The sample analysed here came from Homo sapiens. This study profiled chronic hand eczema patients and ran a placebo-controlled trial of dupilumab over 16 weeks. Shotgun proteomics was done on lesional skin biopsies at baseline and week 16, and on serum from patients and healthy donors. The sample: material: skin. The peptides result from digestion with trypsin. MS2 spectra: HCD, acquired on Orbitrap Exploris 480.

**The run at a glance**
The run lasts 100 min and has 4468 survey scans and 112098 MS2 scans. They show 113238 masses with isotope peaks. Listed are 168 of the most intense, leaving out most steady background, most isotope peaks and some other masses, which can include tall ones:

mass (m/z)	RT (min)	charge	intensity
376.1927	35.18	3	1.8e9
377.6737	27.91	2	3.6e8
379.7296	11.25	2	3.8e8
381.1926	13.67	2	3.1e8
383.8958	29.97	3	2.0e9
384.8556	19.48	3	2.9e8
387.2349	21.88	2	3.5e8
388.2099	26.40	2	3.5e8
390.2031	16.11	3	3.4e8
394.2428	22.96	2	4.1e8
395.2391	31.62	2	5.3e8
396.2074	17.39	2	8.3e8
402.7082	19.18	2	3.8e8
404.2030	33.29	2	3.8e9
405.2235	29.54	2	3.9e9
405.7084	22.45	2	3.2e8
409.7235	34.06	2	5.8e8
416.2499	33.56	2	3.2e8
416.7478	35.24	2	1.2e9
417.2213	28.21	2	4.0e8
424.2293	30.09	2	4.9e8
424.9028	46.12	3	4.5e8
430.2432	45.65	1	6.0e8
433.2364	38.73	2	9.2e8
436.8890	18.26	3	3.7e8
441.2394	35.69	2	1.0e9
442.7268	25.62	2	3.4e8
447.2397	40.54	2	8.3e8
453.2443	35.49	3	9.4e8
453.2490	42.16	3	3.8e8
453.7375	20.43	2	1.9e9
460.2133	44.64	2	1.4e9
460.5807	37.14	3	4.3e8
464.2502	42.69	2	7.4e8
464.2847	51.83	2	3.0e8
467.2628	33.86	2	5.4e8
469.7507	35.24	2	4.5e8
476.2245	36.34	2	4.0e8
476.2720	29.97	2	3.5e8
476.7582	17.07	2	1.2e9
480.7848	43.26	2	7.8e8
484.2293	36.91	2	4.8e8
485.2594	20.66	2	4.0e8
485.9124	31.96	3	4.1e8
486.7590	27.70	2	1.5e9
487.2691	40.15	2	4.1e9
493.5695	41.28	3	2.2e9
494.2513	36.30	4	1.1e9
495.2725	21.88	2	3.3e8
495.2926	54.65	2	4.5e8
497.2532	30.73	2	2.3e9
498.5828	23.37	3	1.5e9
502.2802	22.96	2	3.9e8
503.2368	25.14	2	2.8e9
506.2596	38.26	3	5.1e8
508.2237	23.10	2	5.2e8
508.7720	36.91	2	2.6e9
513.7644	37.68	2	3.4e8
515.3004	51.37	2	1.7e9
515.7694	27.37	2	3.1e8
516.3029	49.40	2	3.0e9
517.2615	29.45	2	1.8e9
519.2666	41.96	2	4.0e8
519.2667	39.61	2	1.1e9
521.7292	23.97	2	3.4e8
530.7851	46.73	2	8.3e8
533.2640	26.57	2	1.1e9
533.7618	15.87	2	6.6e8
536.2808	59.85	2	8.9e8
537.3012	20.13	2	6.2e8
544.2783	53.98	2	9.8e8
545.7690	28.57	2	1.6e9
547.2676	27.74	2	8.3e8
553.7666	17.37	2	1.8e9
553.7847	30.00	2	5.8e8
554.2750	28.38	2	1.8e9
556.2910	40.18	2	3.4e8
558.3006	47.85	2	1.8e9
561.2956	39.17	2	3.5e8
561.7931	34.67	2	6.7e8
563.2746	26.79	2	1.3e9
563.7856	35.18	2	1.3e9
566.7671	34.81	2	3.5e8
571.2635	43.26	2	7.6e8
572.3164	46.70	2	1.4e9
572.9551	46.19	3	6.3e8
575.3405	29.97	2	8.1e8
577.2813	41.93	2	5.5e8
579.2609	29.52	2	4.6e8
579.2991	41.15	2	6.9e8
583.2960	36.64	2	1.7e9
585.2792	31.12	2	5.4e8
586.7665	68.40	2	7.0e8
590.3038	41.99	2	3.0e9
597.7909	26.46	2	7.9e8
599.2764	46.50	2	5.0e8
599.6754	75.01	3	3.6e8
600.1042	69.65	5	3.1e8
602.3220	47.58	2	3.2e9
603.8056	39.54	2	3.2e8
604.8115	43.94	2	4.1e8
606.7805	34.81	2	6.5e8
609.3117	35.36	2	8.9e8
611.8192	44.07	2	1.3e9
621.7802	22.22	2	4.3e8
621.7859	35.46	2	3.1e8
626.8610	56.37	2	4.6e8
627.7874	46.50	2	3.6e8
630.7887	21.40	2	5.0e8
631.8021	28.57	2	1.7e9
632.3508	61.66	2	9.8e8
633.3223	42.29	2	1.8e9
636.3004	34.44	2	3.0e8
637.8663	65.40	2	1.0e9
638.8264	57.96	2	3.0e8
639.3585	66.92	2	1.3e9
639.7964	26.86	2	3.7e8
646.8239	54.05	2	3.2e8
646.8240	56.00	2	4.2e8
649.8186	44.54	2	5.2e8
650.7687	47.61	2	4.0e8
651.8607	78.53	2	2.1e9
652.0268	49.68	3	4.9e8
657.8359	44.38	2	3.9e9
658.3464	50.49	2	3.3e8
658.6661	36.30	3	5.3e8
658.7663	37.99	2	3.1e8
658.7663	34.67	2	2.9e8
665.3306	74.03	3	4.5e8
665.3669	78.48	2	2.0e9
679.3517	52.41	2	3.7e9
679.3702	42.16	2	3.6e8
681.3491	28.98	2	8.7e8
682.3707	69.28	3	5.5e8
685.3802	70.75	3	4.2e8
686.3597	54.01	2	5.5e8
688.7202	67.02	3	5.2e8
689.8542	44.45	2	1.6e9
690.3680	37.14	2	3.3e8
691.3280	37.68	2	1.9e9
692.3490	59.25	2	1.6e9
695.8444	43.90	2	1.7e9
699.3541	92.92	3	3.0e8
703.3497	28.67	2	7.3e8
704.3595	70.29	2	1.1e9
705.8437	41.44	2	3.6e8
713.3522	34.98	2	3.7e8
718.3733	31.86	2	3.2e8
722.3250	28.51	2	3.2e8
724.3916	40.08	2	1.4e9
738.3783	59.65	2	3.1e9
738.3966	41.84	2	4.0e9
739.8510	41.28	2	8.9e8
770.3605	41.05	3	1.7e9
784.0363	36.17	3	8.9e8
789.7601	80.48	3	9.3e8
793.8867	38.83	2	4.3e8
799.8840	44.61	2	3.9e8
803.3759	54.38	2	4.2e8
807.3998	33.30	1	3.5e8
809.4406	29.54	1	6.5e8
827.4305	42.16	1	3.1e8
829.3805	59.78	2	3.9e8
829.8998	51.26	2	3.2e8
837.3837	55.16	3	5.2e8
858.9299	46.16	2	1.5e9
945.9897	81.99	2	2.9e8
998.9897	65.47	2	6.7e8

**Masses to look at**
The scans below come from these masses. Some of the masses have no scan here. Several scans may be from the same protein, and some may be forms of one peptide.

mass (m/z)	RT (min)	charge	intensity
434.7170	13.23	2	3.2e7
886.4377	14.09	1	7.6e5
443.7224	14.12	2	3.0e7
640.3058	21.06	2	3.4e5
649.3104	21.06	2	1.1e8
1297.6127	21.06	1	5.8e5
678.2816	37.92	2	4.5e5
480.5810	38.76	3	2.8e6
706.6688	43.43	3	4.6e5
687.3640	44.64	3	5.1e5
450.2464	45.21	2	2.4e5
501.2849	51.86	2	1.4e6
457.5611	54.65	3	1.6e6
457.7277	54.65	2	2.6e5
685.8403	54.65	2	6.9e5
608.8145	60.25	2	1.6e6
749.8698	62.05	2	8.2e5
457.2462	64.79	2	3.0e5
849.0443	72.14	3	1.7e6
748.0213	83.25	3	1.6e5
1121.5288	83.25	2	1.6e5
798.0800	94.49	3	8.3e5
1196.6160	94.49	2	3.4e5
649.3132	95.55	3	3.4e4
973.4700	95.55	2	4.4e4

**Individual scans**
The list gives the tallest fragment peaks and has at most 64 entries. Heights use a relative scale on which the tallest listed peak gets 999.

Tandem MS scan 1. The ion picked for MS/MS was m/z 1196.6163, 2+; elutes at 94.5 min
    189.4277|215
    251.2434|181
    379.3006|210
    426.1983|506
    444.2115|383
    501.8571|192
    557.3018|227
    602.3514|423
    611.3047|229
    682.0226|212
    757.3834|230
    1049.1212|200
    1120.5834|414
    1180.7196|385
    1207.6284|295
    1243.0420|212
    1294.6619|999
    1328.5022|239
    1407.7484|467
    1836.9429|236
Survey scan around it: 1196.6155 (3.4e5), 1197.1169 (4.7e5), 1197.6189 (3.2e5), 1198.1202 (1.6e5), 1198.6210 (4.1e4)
What each peak is: 602.3514 y5, 1120.5834 y10, 1207.6284 y11, 1294.6619 y12, 1407.7484 y13, 444.2115 b4, 557.3018 b5, 757.3834 b7, 426.1983 b4-H2O, 611.3047 b6-NH3
Sequence: DLNTLAEDLLSSGTFNVDQIVK [0.90]

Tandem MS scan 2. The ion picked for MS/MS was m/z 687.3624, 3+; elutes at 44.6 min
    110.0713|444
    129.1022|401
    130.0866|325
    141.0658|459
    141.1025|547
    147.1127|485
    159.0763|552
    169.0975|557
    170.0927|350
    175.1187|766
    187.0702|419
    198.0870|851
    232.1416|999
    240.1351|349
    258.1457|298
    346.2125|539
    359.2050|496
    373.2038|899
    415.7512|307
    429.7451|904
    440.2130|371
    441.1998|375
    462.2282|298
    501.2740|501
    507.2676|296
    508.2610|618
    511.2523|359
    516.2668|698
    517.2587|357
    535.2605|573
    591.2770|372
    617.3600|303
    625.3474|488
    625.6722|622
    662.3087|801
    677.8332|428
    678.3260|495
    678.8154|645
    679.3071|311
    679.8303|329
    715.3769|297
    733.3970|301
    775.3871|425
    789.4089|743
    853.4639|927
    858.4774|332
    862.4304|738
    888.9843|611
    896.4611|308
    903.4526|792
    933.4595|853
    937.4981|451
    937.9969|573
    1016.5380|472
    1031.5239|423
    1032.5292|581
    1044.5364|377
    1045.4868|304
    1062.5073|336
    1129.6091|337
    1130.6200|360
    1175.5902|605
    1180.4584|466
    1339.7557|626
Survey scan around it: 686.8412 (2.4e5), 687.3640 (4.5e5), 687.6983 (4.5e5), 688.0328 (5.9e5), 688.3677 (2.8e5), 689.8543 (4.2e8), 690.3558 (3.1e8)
What each peak is: 147.1127 y1, 346.2125 y3, 617.3600 y6, 789.4089 y8, 903.4526 y9, 1016.5380 y10, 1129.6091 y11, 1339.7557 y13, 853.4639 y17(2+), 888.9843 y18(2+), 937.4981 y19(2+), 187.0702 b2, 1044.5364 b11, 129.1022 y1-H2O, 130.0866 y1-NH3, 258.1457 y2-NH3, 159.0763 a2, 240.1351 internal-PAA, 535.2605 internal-PAAASH, 110.0713 imm. H, 937.9969 y19(2+) isotope, 1130.6200 y11 isotope
Sequence: ADPAAASHPLLLNGDATVAQK [0.99]

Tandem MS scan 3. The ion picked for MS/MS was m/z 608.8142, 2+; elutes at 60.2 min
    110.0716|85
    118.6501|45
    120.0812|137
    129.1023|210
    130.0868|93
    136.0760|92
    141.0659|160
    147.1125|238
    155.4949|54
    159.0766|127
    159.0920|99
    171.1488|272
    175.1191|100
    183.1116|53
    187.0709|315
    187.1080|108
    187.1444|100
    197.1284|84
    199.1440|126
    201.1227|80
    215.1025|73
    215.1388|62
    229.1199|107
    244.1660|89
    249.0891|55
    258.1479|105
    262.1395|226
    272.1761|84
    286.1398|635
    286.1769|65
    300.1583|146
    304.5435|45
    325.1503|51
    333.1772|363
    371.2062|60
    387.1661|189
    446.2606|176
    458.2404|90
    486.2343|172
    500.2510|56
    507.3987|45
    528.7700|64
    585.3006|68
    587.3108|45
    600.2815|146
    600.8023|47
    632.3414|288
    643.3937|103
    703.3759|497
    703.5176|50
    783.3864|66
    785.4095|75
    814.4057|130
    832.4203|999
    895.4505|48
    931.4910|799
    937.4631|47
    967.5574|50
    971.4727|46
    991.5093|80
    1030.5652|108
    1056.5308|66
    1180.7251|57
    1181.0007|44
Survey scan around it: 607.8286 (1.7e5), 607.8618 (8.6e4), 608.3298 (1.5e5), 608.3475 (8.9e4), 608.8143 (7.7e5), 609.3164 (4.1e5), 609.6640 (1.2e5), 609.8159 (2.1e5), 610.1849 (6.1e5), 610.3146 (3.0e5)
What each peak is: 147.1125 y1, 262.1395 y2, 333.1772 y3, 446.2606 y4, 632.3414 y5, 703.3759 y6, 832.4203 y7, 931.4910 y8, 1030.5652 y9, 187.0709 b2, 286.1398 b3, 129.1023 y1-H2O, 130.0868 y1-NH3, 814.4057 y7-H2O, 159.0766 a2, 258.1479 a3, 171.1488 internal-VV-CO, 187.1080 internal-DV-CO, 199.1440 internal-VV, 201.1227 internal-VE-CO, 215.1025 internal-DV, 229.1199 internal-VE, 371.2062 internal-AWI, 387.1661 internal-EAW, 486.2343 internal-VEAW, 500.2510 internal-EAWI, 159.0920 imm. W
Sequence: ADVVEAWIADK [0.99]

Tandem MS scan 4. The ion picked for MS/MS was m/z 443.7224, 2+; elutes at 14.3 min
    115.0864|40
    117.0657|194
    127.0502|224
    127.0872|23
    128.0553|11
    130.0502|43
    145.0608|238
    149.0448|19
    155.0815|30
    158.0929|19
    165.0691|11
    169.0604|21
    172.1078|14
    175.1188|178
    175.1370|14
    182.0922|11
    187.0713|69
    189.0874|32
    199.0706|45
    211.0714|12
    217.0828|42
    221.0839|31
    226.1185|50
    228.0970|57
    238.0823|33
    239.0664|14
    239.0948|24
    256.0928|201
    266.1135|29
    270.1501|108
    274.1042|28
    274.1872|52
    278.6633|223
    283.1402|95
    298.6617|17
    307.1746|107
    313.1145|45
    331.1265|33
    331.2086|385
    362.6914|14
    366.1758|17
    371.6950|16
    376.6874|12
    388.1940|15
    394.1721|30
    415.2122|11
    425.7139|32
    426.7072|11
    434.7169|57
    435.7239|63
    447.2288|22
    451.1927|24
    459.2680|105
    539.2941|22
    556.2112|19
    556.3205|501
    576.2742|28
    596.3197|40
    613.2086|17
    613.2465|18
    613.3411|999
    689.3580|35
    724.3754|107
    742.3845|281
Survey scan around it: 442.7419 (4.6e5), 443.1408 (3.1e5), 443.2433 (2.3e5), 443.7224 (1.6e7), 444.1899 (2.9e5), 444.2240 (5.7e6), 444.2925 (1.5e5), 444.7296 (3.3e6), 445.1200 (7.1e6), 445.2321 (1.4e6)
What each peak is: 175.1188 y1, 274.1872 y2, 331.2086 y3, 459.2680 y4, 556.3205 y5, 278.6633 y5(2+), 613.3411 y6, 307.1746 y6(2+), 742.3845 y7, 371.6950 y7(2+), 415.2122 y8(2+), 145.0608 b2, 274.1042 b3, 331.1265 b4, 158.0929 y1-NH3, 539.2941 y5-NH3, 270.1501 y5-NH3(2+), 596.3197 y6-NH3, 298.6617 y6-NH3(2+), 724.3754 y7-H2O, 362.6914 y7-H2O(2+), 127.0502 b2-H2O, 256.0928 b3-H2O, 313.1145 b4-H2O, 117.0657 a2, 434.7169 parent-H2O(2+), 127.0872 internal-GP-CO, 155.0815 internal-GP, 169.0604 internal-EG-H2O, 187.0713 internal-EG, 189.0874 internal-SE-CO, 199.0706 internal-SE-H2O, 217.0828 internal-SE, 226.1185 internal-PQ, 283.1402 internal-GPQ, 128.0553 b2-H2O isotope
Sequence: GSEGPQGVR [0.99]

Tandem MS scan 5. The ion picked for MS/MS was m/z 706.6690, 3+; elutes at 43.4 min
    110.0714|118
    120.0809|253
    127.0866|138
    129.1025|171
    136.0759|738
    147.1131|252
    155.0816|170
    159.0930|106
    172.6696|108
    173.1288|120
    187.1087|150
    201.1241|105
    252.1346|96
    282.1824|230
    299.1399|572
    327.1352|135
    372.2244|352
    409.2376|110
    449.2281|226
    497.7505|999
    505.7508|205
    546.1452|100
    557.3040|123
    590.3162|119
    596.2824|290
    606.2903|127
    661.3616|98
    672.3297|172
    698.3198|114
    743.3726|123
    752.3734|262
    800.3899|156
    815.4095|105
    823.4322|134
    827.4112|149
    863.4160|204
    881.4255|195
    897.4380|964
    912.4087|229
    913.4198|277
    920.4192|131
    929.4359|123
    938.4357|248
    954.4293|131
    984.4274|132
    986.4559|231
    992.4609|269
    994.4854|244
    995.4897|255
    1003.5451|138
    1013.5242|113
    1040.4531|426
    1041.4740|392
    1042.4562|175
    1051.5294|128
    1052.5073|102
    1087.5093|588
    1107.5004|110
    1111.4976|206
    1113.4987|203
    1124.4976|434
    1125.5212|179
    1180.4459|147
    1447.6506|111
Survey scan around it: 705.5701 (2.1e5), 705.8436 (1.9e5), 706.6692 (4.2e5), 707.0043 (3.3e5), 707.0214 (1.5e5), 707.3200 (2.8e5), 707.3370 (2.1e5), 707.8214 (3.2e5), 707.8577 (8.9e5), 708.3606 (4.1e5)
What each peak is: 147.1131 y1, 372.2244 y4, 557.3040 y6, 672.3297 y7, 743.3726 y8, 800.3899 y9, 897.4380 y10, 449.2281 y10(2+), 994.4854 y11, 497.7505 y11(2+), 1051.5294 y12, 881.4255 y20(2+), 1124.4976 b13, 129.1025 y1-H2O, 201.1241 y2-NH3, 252.1346 internal-GPP, 120.0809 imm. F, 995.4897 y11 isotope
Sequence: GEP(+15.99)GPP(+15.99)GPAGFAGPPGADGQPGAK [0.35] / another sequence or form [0.65]

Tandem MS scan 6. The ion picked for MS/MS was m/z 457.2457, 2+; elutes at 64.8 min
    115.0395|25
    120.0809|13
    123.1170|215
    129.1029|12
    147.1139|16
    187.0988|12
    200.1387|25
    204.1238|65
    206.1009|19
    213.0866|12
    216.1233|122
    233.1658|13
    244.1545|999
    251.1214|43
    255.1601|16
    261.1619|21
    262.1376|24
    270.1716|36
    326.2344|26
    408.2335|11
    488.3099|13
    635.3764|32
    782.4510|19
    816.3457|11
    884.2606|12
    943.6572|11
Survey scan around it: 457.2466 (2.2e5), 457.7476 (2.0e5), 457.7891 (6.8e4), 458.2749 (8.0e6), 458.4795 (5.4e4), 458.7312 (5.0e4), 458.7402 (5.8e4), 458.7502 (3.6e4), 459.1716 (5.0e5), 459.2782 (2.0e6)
What each peak is: 147.1139 y1, 262.1376 y2, 488.3099 y4, 635.3764 y5, 782.4510 y6, 129.1029 y1-H2O, 251.1214 a2, 120.0809 imm. F
Sequence: MFFLIDK [0.90]

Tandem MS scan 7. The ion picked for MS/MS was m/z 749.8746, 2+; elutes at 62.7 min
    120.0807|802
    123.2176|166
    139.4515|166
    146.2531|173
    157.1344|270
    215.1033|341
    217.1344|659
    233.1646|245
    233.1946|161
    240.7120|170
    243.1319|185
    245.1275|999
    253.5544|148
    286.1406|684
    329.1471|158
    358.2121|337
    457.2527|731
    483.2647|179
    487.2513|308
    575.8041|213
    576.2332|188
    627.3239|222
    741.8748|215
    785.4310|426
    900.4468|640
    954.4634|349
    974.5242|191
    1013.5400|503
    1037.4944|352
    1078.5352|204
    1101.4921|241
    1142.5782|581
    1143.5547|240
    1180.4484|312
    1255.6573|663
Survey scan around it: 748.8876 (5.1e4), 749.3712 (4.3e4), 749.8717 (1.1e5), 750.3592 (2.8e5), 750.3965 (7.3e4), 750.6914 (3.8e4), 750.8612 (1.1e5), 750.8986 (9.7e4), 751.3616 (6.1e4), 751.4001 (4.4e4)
What each peak is: -
Sequence: no peptide assigned
Several fragments fit a peptide of similar m/z: PFLELDTNLPANR (2+), giving 245.1275 b2, 358.2121 b3, 457.2527 y4, 487.2513 b4, 785.4310 y7, 1013.5400 y9, 1142.5782 y10, 1255.6573 y11

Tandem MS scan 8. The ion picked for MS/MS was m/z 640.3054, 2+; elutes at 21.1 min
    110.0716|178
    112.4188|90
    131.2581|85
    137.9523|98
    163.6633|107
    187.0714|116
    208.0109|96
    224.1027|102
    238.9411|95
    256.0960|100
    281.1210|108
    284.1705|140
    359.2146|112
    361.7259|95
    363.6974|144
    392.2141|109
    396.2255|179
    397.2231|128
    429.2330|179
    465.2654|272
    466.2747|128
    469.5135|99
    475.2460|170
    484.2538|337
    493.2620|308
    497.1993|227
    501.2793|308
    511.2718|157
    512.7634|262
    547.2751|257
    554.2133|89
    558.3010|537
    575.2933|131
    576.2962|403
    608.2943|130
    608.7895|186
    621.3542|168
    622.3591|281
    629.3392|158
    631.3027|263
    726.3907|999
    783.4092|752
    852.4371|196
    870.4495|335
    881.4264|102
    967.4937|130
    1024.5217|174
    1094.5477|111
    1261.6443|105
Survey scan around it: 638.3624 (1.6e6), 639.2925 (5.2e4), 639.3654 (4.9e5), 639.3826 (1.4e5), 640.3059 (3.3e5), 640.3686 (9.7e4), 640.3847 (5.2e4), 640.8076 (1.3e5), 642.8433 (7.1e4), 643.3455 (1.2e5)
What each peak is: 501.2793 y5, 558.3010 y6, 629.3392 y7, 726.3907 y8, 363.6974 y8(2+), 783.4092 y9, 392.2141 y9(2+), 870.4495 y10, 967.4937 y11, 484.2538 y11(2+), 1024.5217 y12, 512.7634 y12(2+), 547.2751 y13(2+), 187.0714 b2, 256.0960 b3, 497.1993 b6, 852.4371 y10-H2O, 475.2460 y11-H2O(2+), 631.3027 parent-H2O(2+), 224.1027 internal-S(-18.01)GP
Sequence: GES(-18.01)GPSGPAGPTGAR [0.90]

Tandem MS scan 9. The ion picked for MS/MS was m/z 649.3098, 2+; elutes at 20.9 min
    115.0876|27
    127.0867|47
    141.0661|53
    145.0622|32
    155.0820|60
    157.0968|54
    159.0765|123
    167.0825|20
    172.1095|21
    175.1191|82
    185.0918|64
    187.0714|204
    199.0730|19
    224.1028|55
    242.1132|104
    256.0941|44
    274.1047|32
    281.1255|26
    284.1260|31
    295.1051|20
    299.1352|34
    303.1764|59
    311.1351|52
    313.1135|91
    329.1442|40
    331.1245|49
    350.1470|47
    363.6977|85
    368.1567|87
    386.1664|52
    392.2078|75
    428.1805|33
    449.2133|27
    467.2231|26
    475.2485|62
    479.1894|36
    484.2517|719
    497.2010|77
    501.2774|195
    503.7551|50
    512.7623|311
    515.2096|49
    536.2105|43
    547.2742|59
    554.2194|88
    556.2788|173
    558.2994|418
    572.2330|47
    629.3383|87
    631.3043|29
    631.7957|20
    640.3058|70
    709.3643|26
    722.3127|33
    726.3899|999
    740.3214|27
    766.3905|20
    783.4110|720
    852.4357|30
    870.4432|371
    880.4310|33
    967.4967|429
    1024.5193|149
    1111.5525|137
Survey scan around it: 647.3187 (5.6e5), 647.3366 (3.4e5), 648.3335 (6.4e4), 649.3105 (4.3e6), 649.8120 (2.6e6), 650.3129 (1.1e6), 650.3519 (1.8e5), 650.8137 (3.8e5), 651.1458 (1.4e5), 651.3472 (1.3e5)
Relative to scan 8, the neutral mass is about 18.01 Da heavier. The peaks in common include that scan's y8(2+), y9, y9(2+), y10, y11, y11(2+), y12 and y12(2+). Shifted by that mass, divided by the ion's charge: that scan's b3 to 274.1047, b6 to 515.2096, y13(2+) to 556.2788.
What each peak is: 175.1191 y1, 303.1764 y3, 501.2774 y5, 558.2994 y6, 629.3383 y7, 726.3899 y8, 363.6977 y8(2+), 783.4110 y9, 392.2078 y9(2+), 870.4432 y10, 967.4967 y11, 484.2517 y11(2+), 1024.5193 y12, 512.7623 y12(2+), 1111.5525 y13, 556.2788 y13(2+), 187.0714 b2, 274.1047 b3, 331.1245 b4, 428.1805 b5, 515.2096 b6, 572.2330 b7, 740.3214 b9, 709.3643 y8-NH3, 766.3905 y9-NH3, 852.4357 y10-H2O, 475.2485 y11-H2O(2+), 503.7551 y12-H2O(2+), 547.2742 y13-H2O(2+), 256.0941 b3-H2O, 313.1135 b4-H2O, 497.2010 b6-H2O, 554.2194 b7-H2O, 722.3127 b9-H2O, 159.0765 a2, 640.3058 parent-H2O(2+), 127.0867 internal-GP-CO, 145.0622 internal-SG, 155.0820 internal-GP, 157.0968 internal-PS-CO, 167.0825 internal-PS-H2O, 185.0918 internal-PS, 224.1028 internal-SGP-H2O, 242.1132 internal-SGP, 299.1352 internal-GPSG, 329.1442 internal-SGPS, 467.2231 internal-PSGPAG
Sequence: GESGPSGPAGPTGAR [0.99]

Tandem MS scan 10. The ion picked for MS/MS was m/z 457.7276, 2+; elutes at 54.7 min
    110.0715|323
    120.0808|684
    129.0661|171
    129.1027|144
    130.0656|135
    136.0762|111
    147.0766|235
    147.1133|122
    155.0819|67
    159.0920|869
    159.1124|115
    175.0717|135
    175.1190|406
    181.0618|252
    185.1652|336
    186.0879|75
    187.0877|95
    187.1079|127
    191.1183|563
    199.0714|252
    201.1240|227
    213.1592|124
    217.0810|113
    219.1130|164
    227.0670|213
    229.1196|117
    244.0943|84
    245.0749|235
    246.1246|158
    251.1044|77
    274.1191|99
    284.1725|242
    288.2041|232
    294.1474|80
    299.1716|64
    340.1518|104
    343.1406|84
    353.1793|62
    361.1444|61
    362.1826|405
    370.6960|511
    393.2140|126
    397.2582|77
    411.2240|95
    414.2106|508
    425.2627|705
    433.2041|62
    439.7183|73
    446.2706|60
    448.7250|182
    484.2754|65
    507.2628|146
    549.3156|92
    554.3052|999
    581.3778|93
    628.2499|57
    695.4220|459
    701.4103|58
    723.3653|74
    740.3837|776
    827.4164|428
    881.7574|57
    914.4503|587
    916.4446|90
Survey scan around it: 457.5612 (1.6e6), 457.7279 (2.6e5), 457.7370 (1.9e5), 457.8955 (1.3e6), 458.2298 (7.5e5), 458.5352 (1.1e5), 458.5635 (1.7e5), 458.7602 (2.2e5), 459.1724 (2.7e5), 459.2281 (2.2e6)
What each peak is: 175.1190 y1, 288.2041 y2, 425.2627 y3, 554.3052 y4, 740.3837 y5, 370.6960 y5(2+), 827.4164 y6, 414.2106 y6(2+), 175.0717 b2, 362.1826 y5-NH3(2+), 343.1406 b3-H2O, 147.0766 a2, 448.7250 parent-H2O(2+), 914.4503 parent, 246.1246 internal-SW-CO, 274.1191 internal-SW, 110.0715 imm. H, 159.0920 imm. W
Sequence: SSWEHIR [0.99]

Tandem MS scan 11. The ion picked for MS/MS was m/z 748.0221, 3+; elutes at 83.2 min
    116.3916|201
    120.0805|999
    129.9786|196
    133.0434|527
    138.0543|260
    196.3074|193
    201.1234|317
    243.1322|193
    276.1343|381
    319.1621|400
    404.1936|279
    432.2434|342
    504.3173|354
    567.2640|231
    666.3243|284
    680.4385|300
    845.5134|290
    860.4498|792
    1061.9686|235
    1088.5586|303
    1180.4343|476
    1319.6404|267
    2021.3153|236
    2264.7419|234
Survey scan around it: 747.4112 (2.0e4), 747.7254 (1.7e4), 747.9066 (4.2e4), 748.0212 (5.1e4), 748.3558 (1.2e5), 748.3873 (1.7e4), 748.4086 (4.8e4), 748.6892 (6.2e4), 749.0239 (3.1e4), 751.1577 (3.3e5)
What each peak is: 319.1621 y3, 432.2434 y4, 860.4498 y7, 1088.5586 y9, 1319.6404 y11, 276.1343 b2, 404.1936 b3, 567.2640 b4, 666.3243 b5, 243.1322 internal-LE, 120.0805 imm. F, 133.0434 imm. C(cam)
Sequence: FQQYVQEC(+57.02)ADILEWIGDK [0.99]

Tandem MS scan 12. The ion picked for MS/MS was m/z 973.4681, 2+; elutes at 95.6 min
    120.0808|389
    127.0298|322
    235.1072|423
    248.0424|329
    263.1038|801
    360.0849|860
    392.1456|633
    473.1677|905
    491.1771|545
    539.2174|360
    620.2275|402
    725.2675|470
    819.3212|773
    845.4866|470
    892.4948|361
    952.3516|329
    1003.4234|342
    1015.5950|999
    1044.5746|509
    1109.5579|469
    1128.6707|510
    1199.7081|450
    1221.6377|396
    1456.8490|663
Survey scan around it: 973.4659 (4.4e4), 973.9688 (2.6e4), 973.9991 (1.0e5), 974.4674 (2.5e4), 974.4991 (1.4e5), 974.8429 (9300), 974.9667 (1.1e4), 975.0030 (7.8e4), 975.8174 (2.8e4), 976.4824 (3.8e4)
What each peak is: 892.4948 y8, 1221.6377 y11, 263.1038 b2, 392.1456 b3, 539.2174 b4, 235.1072 a2, 120.0808 imm. F
Sequence: DFEFWLSEAETLLAM(+15.99)K [0.90]

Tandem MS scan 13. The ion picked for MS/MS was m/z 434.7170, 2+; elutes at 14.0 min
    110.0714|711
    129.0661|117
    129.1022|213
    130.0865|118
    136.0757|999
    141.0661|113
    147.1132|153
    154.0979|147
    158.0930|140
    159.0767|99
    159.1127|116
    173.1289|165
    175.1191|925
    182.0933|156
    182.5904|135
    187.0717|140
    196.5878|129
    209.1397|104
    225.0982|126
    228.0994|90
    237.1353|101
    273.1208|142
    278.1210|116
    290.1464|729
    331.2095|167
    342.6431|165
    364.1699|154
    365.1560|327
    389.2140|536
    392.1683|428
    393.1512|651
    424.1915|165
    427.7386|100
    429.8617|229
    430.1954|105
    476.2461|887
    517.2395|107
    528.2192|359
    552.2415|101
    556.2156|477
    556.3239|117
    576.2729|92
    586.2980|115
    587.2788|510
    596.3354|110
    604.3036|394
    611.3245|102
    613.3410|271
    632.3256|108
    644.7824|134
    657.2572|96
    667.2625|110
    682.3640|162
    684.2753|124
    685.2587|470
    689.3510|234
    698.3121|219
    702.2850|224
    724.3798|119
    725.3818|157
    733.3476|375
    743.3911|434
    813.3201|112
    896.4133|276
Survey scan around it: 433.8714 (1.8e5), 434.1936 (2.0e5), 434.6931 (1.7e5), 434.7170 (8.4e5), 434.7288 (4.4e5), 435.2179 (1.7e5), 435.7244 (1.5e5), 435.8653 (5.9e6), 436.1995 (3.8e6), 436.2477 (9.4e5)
What each peak is: 175.1191 y1, 611.3245 y6, 682.3640 y7, 187.0717 b2, 158.0930 y1-NH3, 159.0767 a2
Sequence: GEAGPQGPR [0.25] / GSE(-18.01)GPQGVR [0.15] / GS(-18.01)EGPQGVR [0.15] / another sequence or form [0.45]

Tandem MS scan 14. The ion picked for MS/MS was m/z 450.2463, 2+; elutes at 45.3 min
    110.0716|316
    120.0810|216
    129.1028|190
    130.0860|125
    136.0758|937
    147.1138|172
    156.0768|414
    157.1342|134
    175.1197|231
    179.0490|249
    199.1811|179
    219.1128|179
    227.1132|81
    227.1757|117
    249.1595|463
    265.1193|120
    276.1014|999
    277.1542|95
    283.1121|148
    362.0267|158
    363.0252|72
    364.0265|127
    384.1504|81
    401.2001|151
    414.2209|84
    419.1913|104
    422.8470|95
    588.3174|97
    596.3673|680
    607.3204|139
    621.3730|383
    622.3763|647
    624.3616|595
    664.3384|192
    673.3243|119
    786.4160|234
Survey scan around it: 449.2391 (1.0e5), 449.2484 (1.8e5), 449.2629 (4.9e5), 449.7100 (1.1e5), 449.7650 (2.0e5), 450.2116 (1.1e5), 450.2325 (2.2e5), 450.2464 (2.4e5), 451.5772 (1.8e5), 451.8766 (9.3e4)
What each peak is: -
Sequence: no peptide assigned

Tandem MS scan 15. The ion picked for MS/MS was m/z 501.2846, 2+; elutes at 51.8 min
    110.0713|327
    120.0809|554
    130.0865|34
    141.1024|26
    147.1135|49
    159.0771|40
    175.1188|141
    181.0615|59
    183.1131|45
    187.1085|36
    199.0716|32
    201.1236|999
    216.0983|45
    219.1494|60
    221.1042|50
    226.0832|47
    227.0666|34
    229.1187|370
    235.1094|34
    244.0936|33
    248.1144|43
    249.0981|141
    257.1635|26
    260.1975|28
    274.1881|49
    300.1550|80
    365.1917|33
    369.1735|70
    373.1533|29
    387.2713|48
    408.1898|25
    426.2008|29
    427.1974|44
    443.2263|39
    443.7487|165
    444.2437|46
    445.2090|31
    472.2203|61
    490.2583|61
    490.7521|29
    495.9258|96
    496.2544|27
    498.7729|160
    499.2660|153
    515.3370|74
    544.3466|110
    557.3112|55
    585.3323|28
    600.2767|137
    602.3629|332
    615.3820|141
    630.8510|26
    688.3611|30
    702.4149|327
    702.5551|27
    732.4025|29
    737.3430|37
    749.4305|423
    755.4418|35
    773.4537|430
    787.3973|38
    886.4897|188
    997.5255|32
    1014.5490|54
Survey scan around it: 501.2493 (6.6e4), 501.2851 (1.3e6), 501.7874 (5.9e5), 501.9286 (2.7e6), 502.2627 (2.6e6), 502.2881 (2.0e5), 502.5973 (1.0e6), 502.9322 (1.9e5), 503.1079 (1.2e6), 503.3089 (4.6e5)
What each peak is: 147.1135 y1, 260.1975 y2, 544.3466 y5, 615.3820 y6, 702.4149 y7, 773.4537 y8, 229.1187 b2, 300.1550 b3, 130.0865 y1-NH3, 755.4418 y8-H2O, 369.1735 b4-H2O, 201.1236 a2, 216.0983 internal-SAG
Sequence: DLASAGNLLK [0.99]
Probably mixed in: QDFVQHFSQIVR (3+), giving 175.1188 y1, 244.0936 b2, 274.1881 y2, 387.2713 y3, 602.3629 y5, 749.4305 y6, 886.4897 y7, 1014.5490 y8

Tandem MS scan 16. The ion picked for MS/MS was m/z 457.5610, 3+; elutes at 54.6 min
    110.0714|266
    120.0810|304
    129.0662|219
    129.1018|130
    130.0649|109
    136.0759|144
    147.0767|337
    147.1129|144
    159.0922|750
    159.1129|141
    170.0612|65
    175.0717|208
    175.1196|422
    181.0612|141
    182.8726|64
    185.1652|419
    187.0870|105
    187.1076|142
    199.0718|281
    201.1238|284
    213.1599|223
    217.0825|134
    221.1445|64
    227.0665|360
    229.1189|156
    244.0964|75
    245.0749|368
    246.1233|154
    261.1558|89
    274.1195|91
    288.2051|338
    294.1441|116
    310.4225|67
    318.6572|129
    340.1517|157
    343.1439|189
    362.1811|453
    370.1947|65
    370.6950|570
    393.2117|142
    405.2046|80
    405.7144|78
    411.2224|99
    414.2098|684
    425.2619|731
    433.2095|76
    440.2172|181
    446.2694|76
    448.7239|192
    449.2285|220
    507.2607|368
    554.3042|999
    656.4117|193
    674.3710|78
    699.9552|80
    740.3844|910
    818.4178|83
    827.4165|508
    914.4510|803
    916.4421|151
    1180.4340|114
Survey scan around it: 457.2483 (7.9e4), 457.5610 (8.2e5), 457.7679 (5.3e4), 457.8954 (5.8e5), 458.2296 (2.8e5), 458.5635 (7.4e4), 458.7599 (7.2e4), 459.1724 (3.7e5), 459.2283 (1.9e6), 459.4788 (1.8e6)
Compared with scan 10, the neutral mass is about 456.22 Da heavier. The two peak together, so the shorter may have broken off the longer in the ion source. The peaks in common include that scan's y1, y2, y3, y4, y5, y5(2+), y6 and y6(2+).
What each peak is: 175.1196 y1, 288.2051 y2, 425.2619 y3, 554.3042 y4, 740.3844 y5, 370.6950 y5(2+), 827.4165 y6, 414.2098 y6(2+), 914.4510 y7, 507.2607 y8(2+), 245.0749 b2, 362.1811 y5-NH3(2+), 405.2046 y6-H2O(2+), 448.7239 y7-H2O(2+), 227.0665 b2-H2O, 340.1517 b3-H2O, 217.0825 a2, 147.0767 internal-SS-CO, 159.1129 internal-VS-CO, 175.0717 internal-SS, 185.1652 internal-LV-CO, 187.1076 internal-VS, 201.1238 internal-DL-CO, 213.1599 internal-LV, 229.1189 internal-DL, 246.1233 internal-SW-CO, 274.1195 internal-SW, 110.0714 imm. H, 159.0922 imm. W, 449.2285 y7-H2O(2+) isotope
Sequence: EDLVSSWEHIR [0.99]

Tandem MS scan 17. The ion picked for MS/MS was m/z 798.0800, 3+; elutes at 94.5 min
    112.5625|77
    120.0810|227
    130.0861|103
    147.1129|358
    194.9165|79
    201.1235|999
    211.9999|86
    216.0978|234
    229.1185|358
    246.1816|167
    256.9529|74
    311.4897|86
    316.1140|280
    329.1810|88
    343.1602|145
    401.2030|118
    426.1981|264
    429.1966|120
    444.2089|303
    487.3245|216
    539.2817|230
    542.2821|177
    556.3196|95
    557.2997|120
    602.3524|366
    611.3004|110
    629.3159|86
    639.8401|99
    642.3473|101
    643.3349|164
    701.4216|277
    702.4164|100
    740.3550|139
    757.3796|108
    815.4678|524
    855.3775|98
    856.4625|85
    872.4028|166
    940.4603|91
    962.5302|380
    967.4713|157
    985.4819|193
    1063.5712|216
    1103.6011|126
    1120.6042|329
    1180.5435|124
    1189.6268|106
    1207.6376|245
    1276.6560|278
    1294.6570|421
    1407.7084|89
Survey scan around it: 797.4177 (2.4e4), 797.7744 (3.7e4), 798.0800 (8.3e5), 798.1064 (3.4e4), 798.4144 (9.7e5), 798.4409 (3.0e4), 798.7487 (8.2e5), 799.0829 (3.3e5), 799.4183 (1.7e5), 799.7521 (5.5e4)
The same neutral mass as scan 1, at another charge and at about the same time. Shared peaks include scan 1's b4, b5, b7, y5, y10, y11 and y12.
What each peak is: 147.1129 y1, 246.1816 y2, 487.3245 y4, 602.3524 y5, 701.4216 y6, 815.4678 y7, 962.5302 y8, 1063.5712 y9, 1120.6042 y10, 1207.6376 y11, 1294.6570 y12, 229.1185 b2, 343.1602 b3, 444.2089 b4, 557.2997 b5, 757.3796 b7, 872.4028 b8, 985.4819 b9, 130.0861 y1-NH3, 1189.6268 y11-H2O, 1276.6560 y12-H2O, 426.1981 b4-H2O, 539.2817 b5-H2O, 611.3004 b6-NH3, 740.3550 b7-NH3, 855.3775 b8-NH3, 967.4713 b9-H2O, 201.1235 a2, 216.0978 internal-NT, 316.1140 internal-AED, 329.1810 internal-LNT, 429.1966 internal-LAED, 120.0810 imm. F
Sequence: DLNTLAEDLLSSGTFNVDQIVK [0.99]

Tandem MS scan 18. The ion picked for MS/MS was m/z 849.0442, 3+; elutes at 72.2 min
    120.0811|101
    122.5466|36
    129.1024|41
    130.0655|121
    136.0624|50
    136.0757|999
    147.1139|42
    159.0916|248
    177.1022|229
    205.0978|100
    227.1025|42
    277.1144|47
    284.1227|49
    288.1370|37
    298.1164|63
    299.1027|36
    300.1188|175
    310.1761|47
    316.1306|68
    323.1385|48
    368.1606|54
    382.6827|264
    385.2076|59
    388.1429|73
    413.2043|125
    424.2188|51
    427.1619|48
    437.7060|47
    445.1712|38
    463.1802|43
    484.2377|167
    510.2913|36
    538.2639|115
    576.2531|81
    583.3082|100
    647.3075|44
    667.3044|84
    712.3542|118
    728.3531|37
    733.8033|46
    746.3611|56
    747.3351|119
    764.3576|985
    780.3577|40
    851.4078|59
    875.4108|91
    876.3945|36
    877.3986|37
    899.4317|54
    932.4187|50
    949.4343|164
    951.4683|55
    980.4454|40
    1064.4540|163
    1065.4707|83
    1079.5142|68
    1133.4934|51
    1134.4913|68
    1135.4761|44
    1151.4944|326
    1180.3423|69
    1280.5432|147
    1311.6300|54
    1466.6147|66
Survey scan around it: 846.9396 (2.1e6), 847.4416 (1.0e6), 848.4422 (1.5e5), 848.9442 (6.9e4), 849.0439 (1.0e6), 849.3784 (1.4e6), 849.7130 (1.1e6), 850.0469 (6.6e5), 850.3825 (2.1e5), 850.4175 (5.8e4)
What each peak is: -
Sequence: not identified

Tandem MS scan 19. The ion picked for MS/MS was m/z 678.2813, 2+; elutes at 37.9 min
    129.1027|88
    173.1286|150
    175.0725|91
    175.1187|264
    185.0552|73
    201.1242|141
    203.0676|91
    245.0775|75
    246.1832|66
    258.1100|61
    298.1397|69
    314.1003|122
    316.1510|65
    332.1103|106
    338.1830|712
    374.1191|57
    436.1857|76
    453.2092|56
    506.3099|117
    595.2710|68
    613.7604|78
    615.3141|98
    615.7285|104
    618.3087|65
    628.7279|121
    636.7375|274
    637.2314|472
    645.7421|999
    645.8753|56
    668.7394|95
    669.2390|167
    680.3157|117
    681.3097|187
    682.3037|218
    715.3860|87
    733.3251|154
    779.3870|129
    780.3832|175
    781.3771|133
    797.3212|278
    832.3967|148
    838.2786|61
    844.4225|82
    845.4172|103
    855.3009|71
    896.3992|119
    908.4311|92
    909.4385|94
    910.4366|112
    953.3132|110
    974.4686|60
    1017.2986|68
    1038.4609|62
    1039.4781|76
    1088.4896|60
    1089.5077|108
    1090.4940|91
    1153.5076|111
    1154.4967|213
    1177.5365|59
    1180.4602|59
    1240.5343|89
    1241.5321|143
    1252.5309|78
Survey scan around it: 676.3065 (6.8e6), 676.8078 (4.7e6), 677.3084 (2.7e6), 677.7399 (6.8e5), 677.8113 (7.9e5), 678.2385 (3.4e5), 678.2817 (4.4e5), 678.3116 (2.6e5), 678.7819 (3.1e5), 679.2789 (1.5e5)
What each peak is: 175.1187 y1, 595.2710 y4, 682.3037 y5, 797.3212 y6, 896.3992 y7, 1153.5076 y9, 1240.5343 y10, 203.0676 b2, 332.1103 b3, 832.3967 y7-CH4SO, 1089.5077 y9-CH4SO, 185.0552 b2-H2O, 314.1003 b3-H2O, 175.0725 a2
Sequence: DSEQVDSWM(+15.99)SR [0.99]

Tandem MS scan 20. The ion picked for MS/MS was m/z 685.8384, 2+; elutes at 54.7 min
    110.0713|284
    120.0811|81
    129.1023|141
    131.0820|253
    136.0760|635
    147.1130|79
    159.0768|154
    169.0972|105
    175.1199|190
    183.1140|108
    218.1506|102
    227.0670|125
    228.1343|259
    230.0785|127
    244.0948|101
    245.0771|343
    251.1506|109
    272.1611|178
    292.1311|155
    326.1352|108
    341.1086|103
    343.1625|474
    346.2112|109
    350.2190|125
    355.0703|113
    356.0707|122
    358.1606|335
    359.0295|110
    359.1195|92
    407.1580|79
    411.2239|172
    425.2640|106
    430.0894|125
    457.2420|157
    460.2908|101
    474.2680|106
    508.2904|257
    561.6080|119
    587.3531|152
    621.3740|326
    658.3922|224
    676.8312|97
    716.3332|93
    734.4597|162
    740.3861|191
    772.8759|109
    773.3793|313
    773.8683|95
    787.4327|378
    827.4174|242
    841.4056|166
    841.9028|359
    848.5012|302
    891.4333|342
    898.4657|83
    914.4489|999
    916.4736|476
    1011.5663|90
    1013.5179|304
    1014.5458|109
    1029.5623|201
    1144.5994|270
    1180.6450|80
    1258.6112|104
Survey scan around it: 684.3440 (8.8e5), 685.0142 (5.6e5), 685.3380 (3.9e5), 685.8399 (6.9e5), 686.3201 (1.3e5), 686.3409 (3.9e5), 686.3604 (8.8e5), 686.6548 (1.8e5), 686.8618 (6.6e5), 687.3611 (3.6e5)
Same neutral mass as scan 16, at another charge and at about the same time. Shared peaks include that scan's b2, y1, y3, y5, y6 and y7.
What each peak is: 175.1199 y1, 425.2640 y3, 740.3861 y5, 827.4174 y6, 914.4489 y7, 1013.5179 y8, 245.0771 b2, 358.1606 b3, 227.0670 b2-H2O, 676.8312 parent-H2O(2+), 110.0713 imm. H
Sequence: EDLVSSWEHIR [0.99]
Probably mixed in: LNDLEEALQQAK (2+), giving 147.1130 y1, 218.1506 y2, 228.1343 b2, 343.1625 b3, 346.2112 y3, 474.2680 y4, 587.3531 y5, 658.3922 y6, 787.4327 y7, 916.4736 y8, 1029.5623 y9

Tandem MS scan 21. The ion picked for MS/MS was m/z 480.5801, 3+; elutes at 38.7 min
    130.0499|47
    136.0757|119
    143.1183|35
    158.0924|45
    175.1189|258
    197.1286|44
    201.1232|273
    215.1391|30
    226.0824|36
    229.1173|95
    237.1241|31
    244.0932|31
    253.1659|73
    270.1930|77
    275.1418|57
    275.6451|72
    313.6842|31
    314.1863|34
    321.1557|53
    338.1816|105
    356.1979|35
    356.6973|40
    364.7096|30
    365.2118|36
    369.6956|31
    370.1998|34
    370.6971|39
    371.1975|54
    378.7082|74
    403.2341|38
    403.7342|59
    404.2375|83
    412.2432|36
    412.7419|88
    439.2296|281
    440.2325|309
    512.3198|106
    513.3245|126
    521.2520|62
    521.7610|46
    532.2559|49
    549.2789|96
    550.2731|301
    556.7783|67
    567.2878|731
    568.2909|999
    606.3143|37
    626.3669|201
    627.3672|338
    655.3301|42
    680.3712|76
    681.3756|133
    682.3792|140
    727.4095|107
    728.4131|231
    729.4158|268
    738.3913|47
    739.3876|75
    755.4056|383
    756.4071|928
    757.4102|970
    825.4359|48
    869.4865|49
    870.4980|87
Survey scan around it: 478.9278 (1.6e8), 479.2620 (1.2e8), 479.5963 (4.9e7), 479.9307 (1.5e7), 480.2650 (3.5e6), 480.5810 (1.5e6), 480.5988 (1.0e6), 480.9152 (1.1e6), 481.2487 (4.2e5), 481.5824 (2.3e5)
What each peak is: 371.1975 y3, 655.3301 y5, 825.4359 y7, 521.2520 y9(2+), 556.7783 y10(2+), 606.3143 y11(2+), 229.1173 b2, 201.1232 a2
Sequence: DLVASEGLFHSHK [0.90]

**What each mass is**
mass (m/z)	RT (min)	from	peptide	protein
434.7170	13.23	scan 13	GEAGPQGPR (only a guess)	COL1A1, if the peptide is right
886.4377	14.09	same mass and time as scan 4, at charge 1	GSEGPQGVR	COL1A1
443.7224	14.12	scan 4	GSEGPQGVR	COL1A1
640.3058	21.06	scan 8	GES(-18.01)GPSGPAGPTGAR	COL1A1
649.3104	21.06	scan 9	GESGPSGPAGPTGAR	COL1A1
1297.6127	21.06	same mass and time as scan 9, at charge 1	GESGPSGPAGPTGAR	COL1A1
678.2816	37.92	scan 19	DSEQVDSWM(+15.99)SR	SPTA1
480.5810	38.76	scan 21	DLVASEGLFHSHK	SPTA1
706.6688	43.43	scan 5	GEP(+15.99)GPP(+15.99)GPAGFAGPPGADGQPGAK (only a guess)	COL1A1, if the peptide is right
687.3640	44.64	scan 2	ADPAAASHPLLLNGDATVAQK	MX1
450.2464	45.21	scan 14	not assigned	-
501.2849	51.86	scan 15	DLASAGNLLK	SPTA1
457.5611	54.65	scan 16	EDLVSSWEHIR	SPTA1
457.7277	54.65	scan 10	SSWEHIR	SPTA1
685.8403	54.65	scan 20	EDLVSSWEHIR	SPTA1
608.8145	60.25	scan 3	ADVVEAWIADK	SPTA1
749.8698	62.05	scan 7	not assigned	-
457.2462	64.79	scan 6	MFFLIDK	MX1
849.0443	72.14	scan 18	not assigned	-
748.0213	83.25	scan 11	FQQYVQEC(+57.02)ADILEWIGDK	SPTA1
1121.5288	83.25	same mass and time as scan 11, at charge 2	FQQYVQEC(+57.02)ADILEWIGDK	SPTA1
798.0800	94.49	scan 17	DLNTLAEDLLSSGTFNVDQIVK	SPTA1
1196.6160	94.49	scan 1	DLNTLAEDLLSSGTFNVDQIVK	SPTA1
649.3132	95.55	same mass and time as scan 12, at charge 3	DFEFWLSEAETLLAM(+15.99)K	SPTA1
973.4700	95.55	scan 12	DFEFWLSEAETLLAM(+15.99)K	SPTA1

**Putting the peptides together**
- Scans 1, 3, 10, 11, 12, 15, 16, 17, 19, 20 and 21: 9 peptides of Spectrin alpha chain, erythrocytic 1 (SPTA1, P02549). These scans cover residues 160-177, 295-307, 346-356, 484-494, 1618-1633, 1638-1647, 1665-1686 and 1937-1947 of its 2419 residues.
- Scans 2 and 6: 2 peptides of Interferon-induced GTP-binding protein Mx1 (MX1, P20591). These scans cover residues 11-31 and 372-378 of its 662 residues.
- Scans 4, 8 and 9: 2 peptides of Collagen alpha-1(I) chain (COL1A1, P02452). These scans cover residues 362-370 and 782-796 of its 1464 residues. Scans 5 and 13 may belong here too.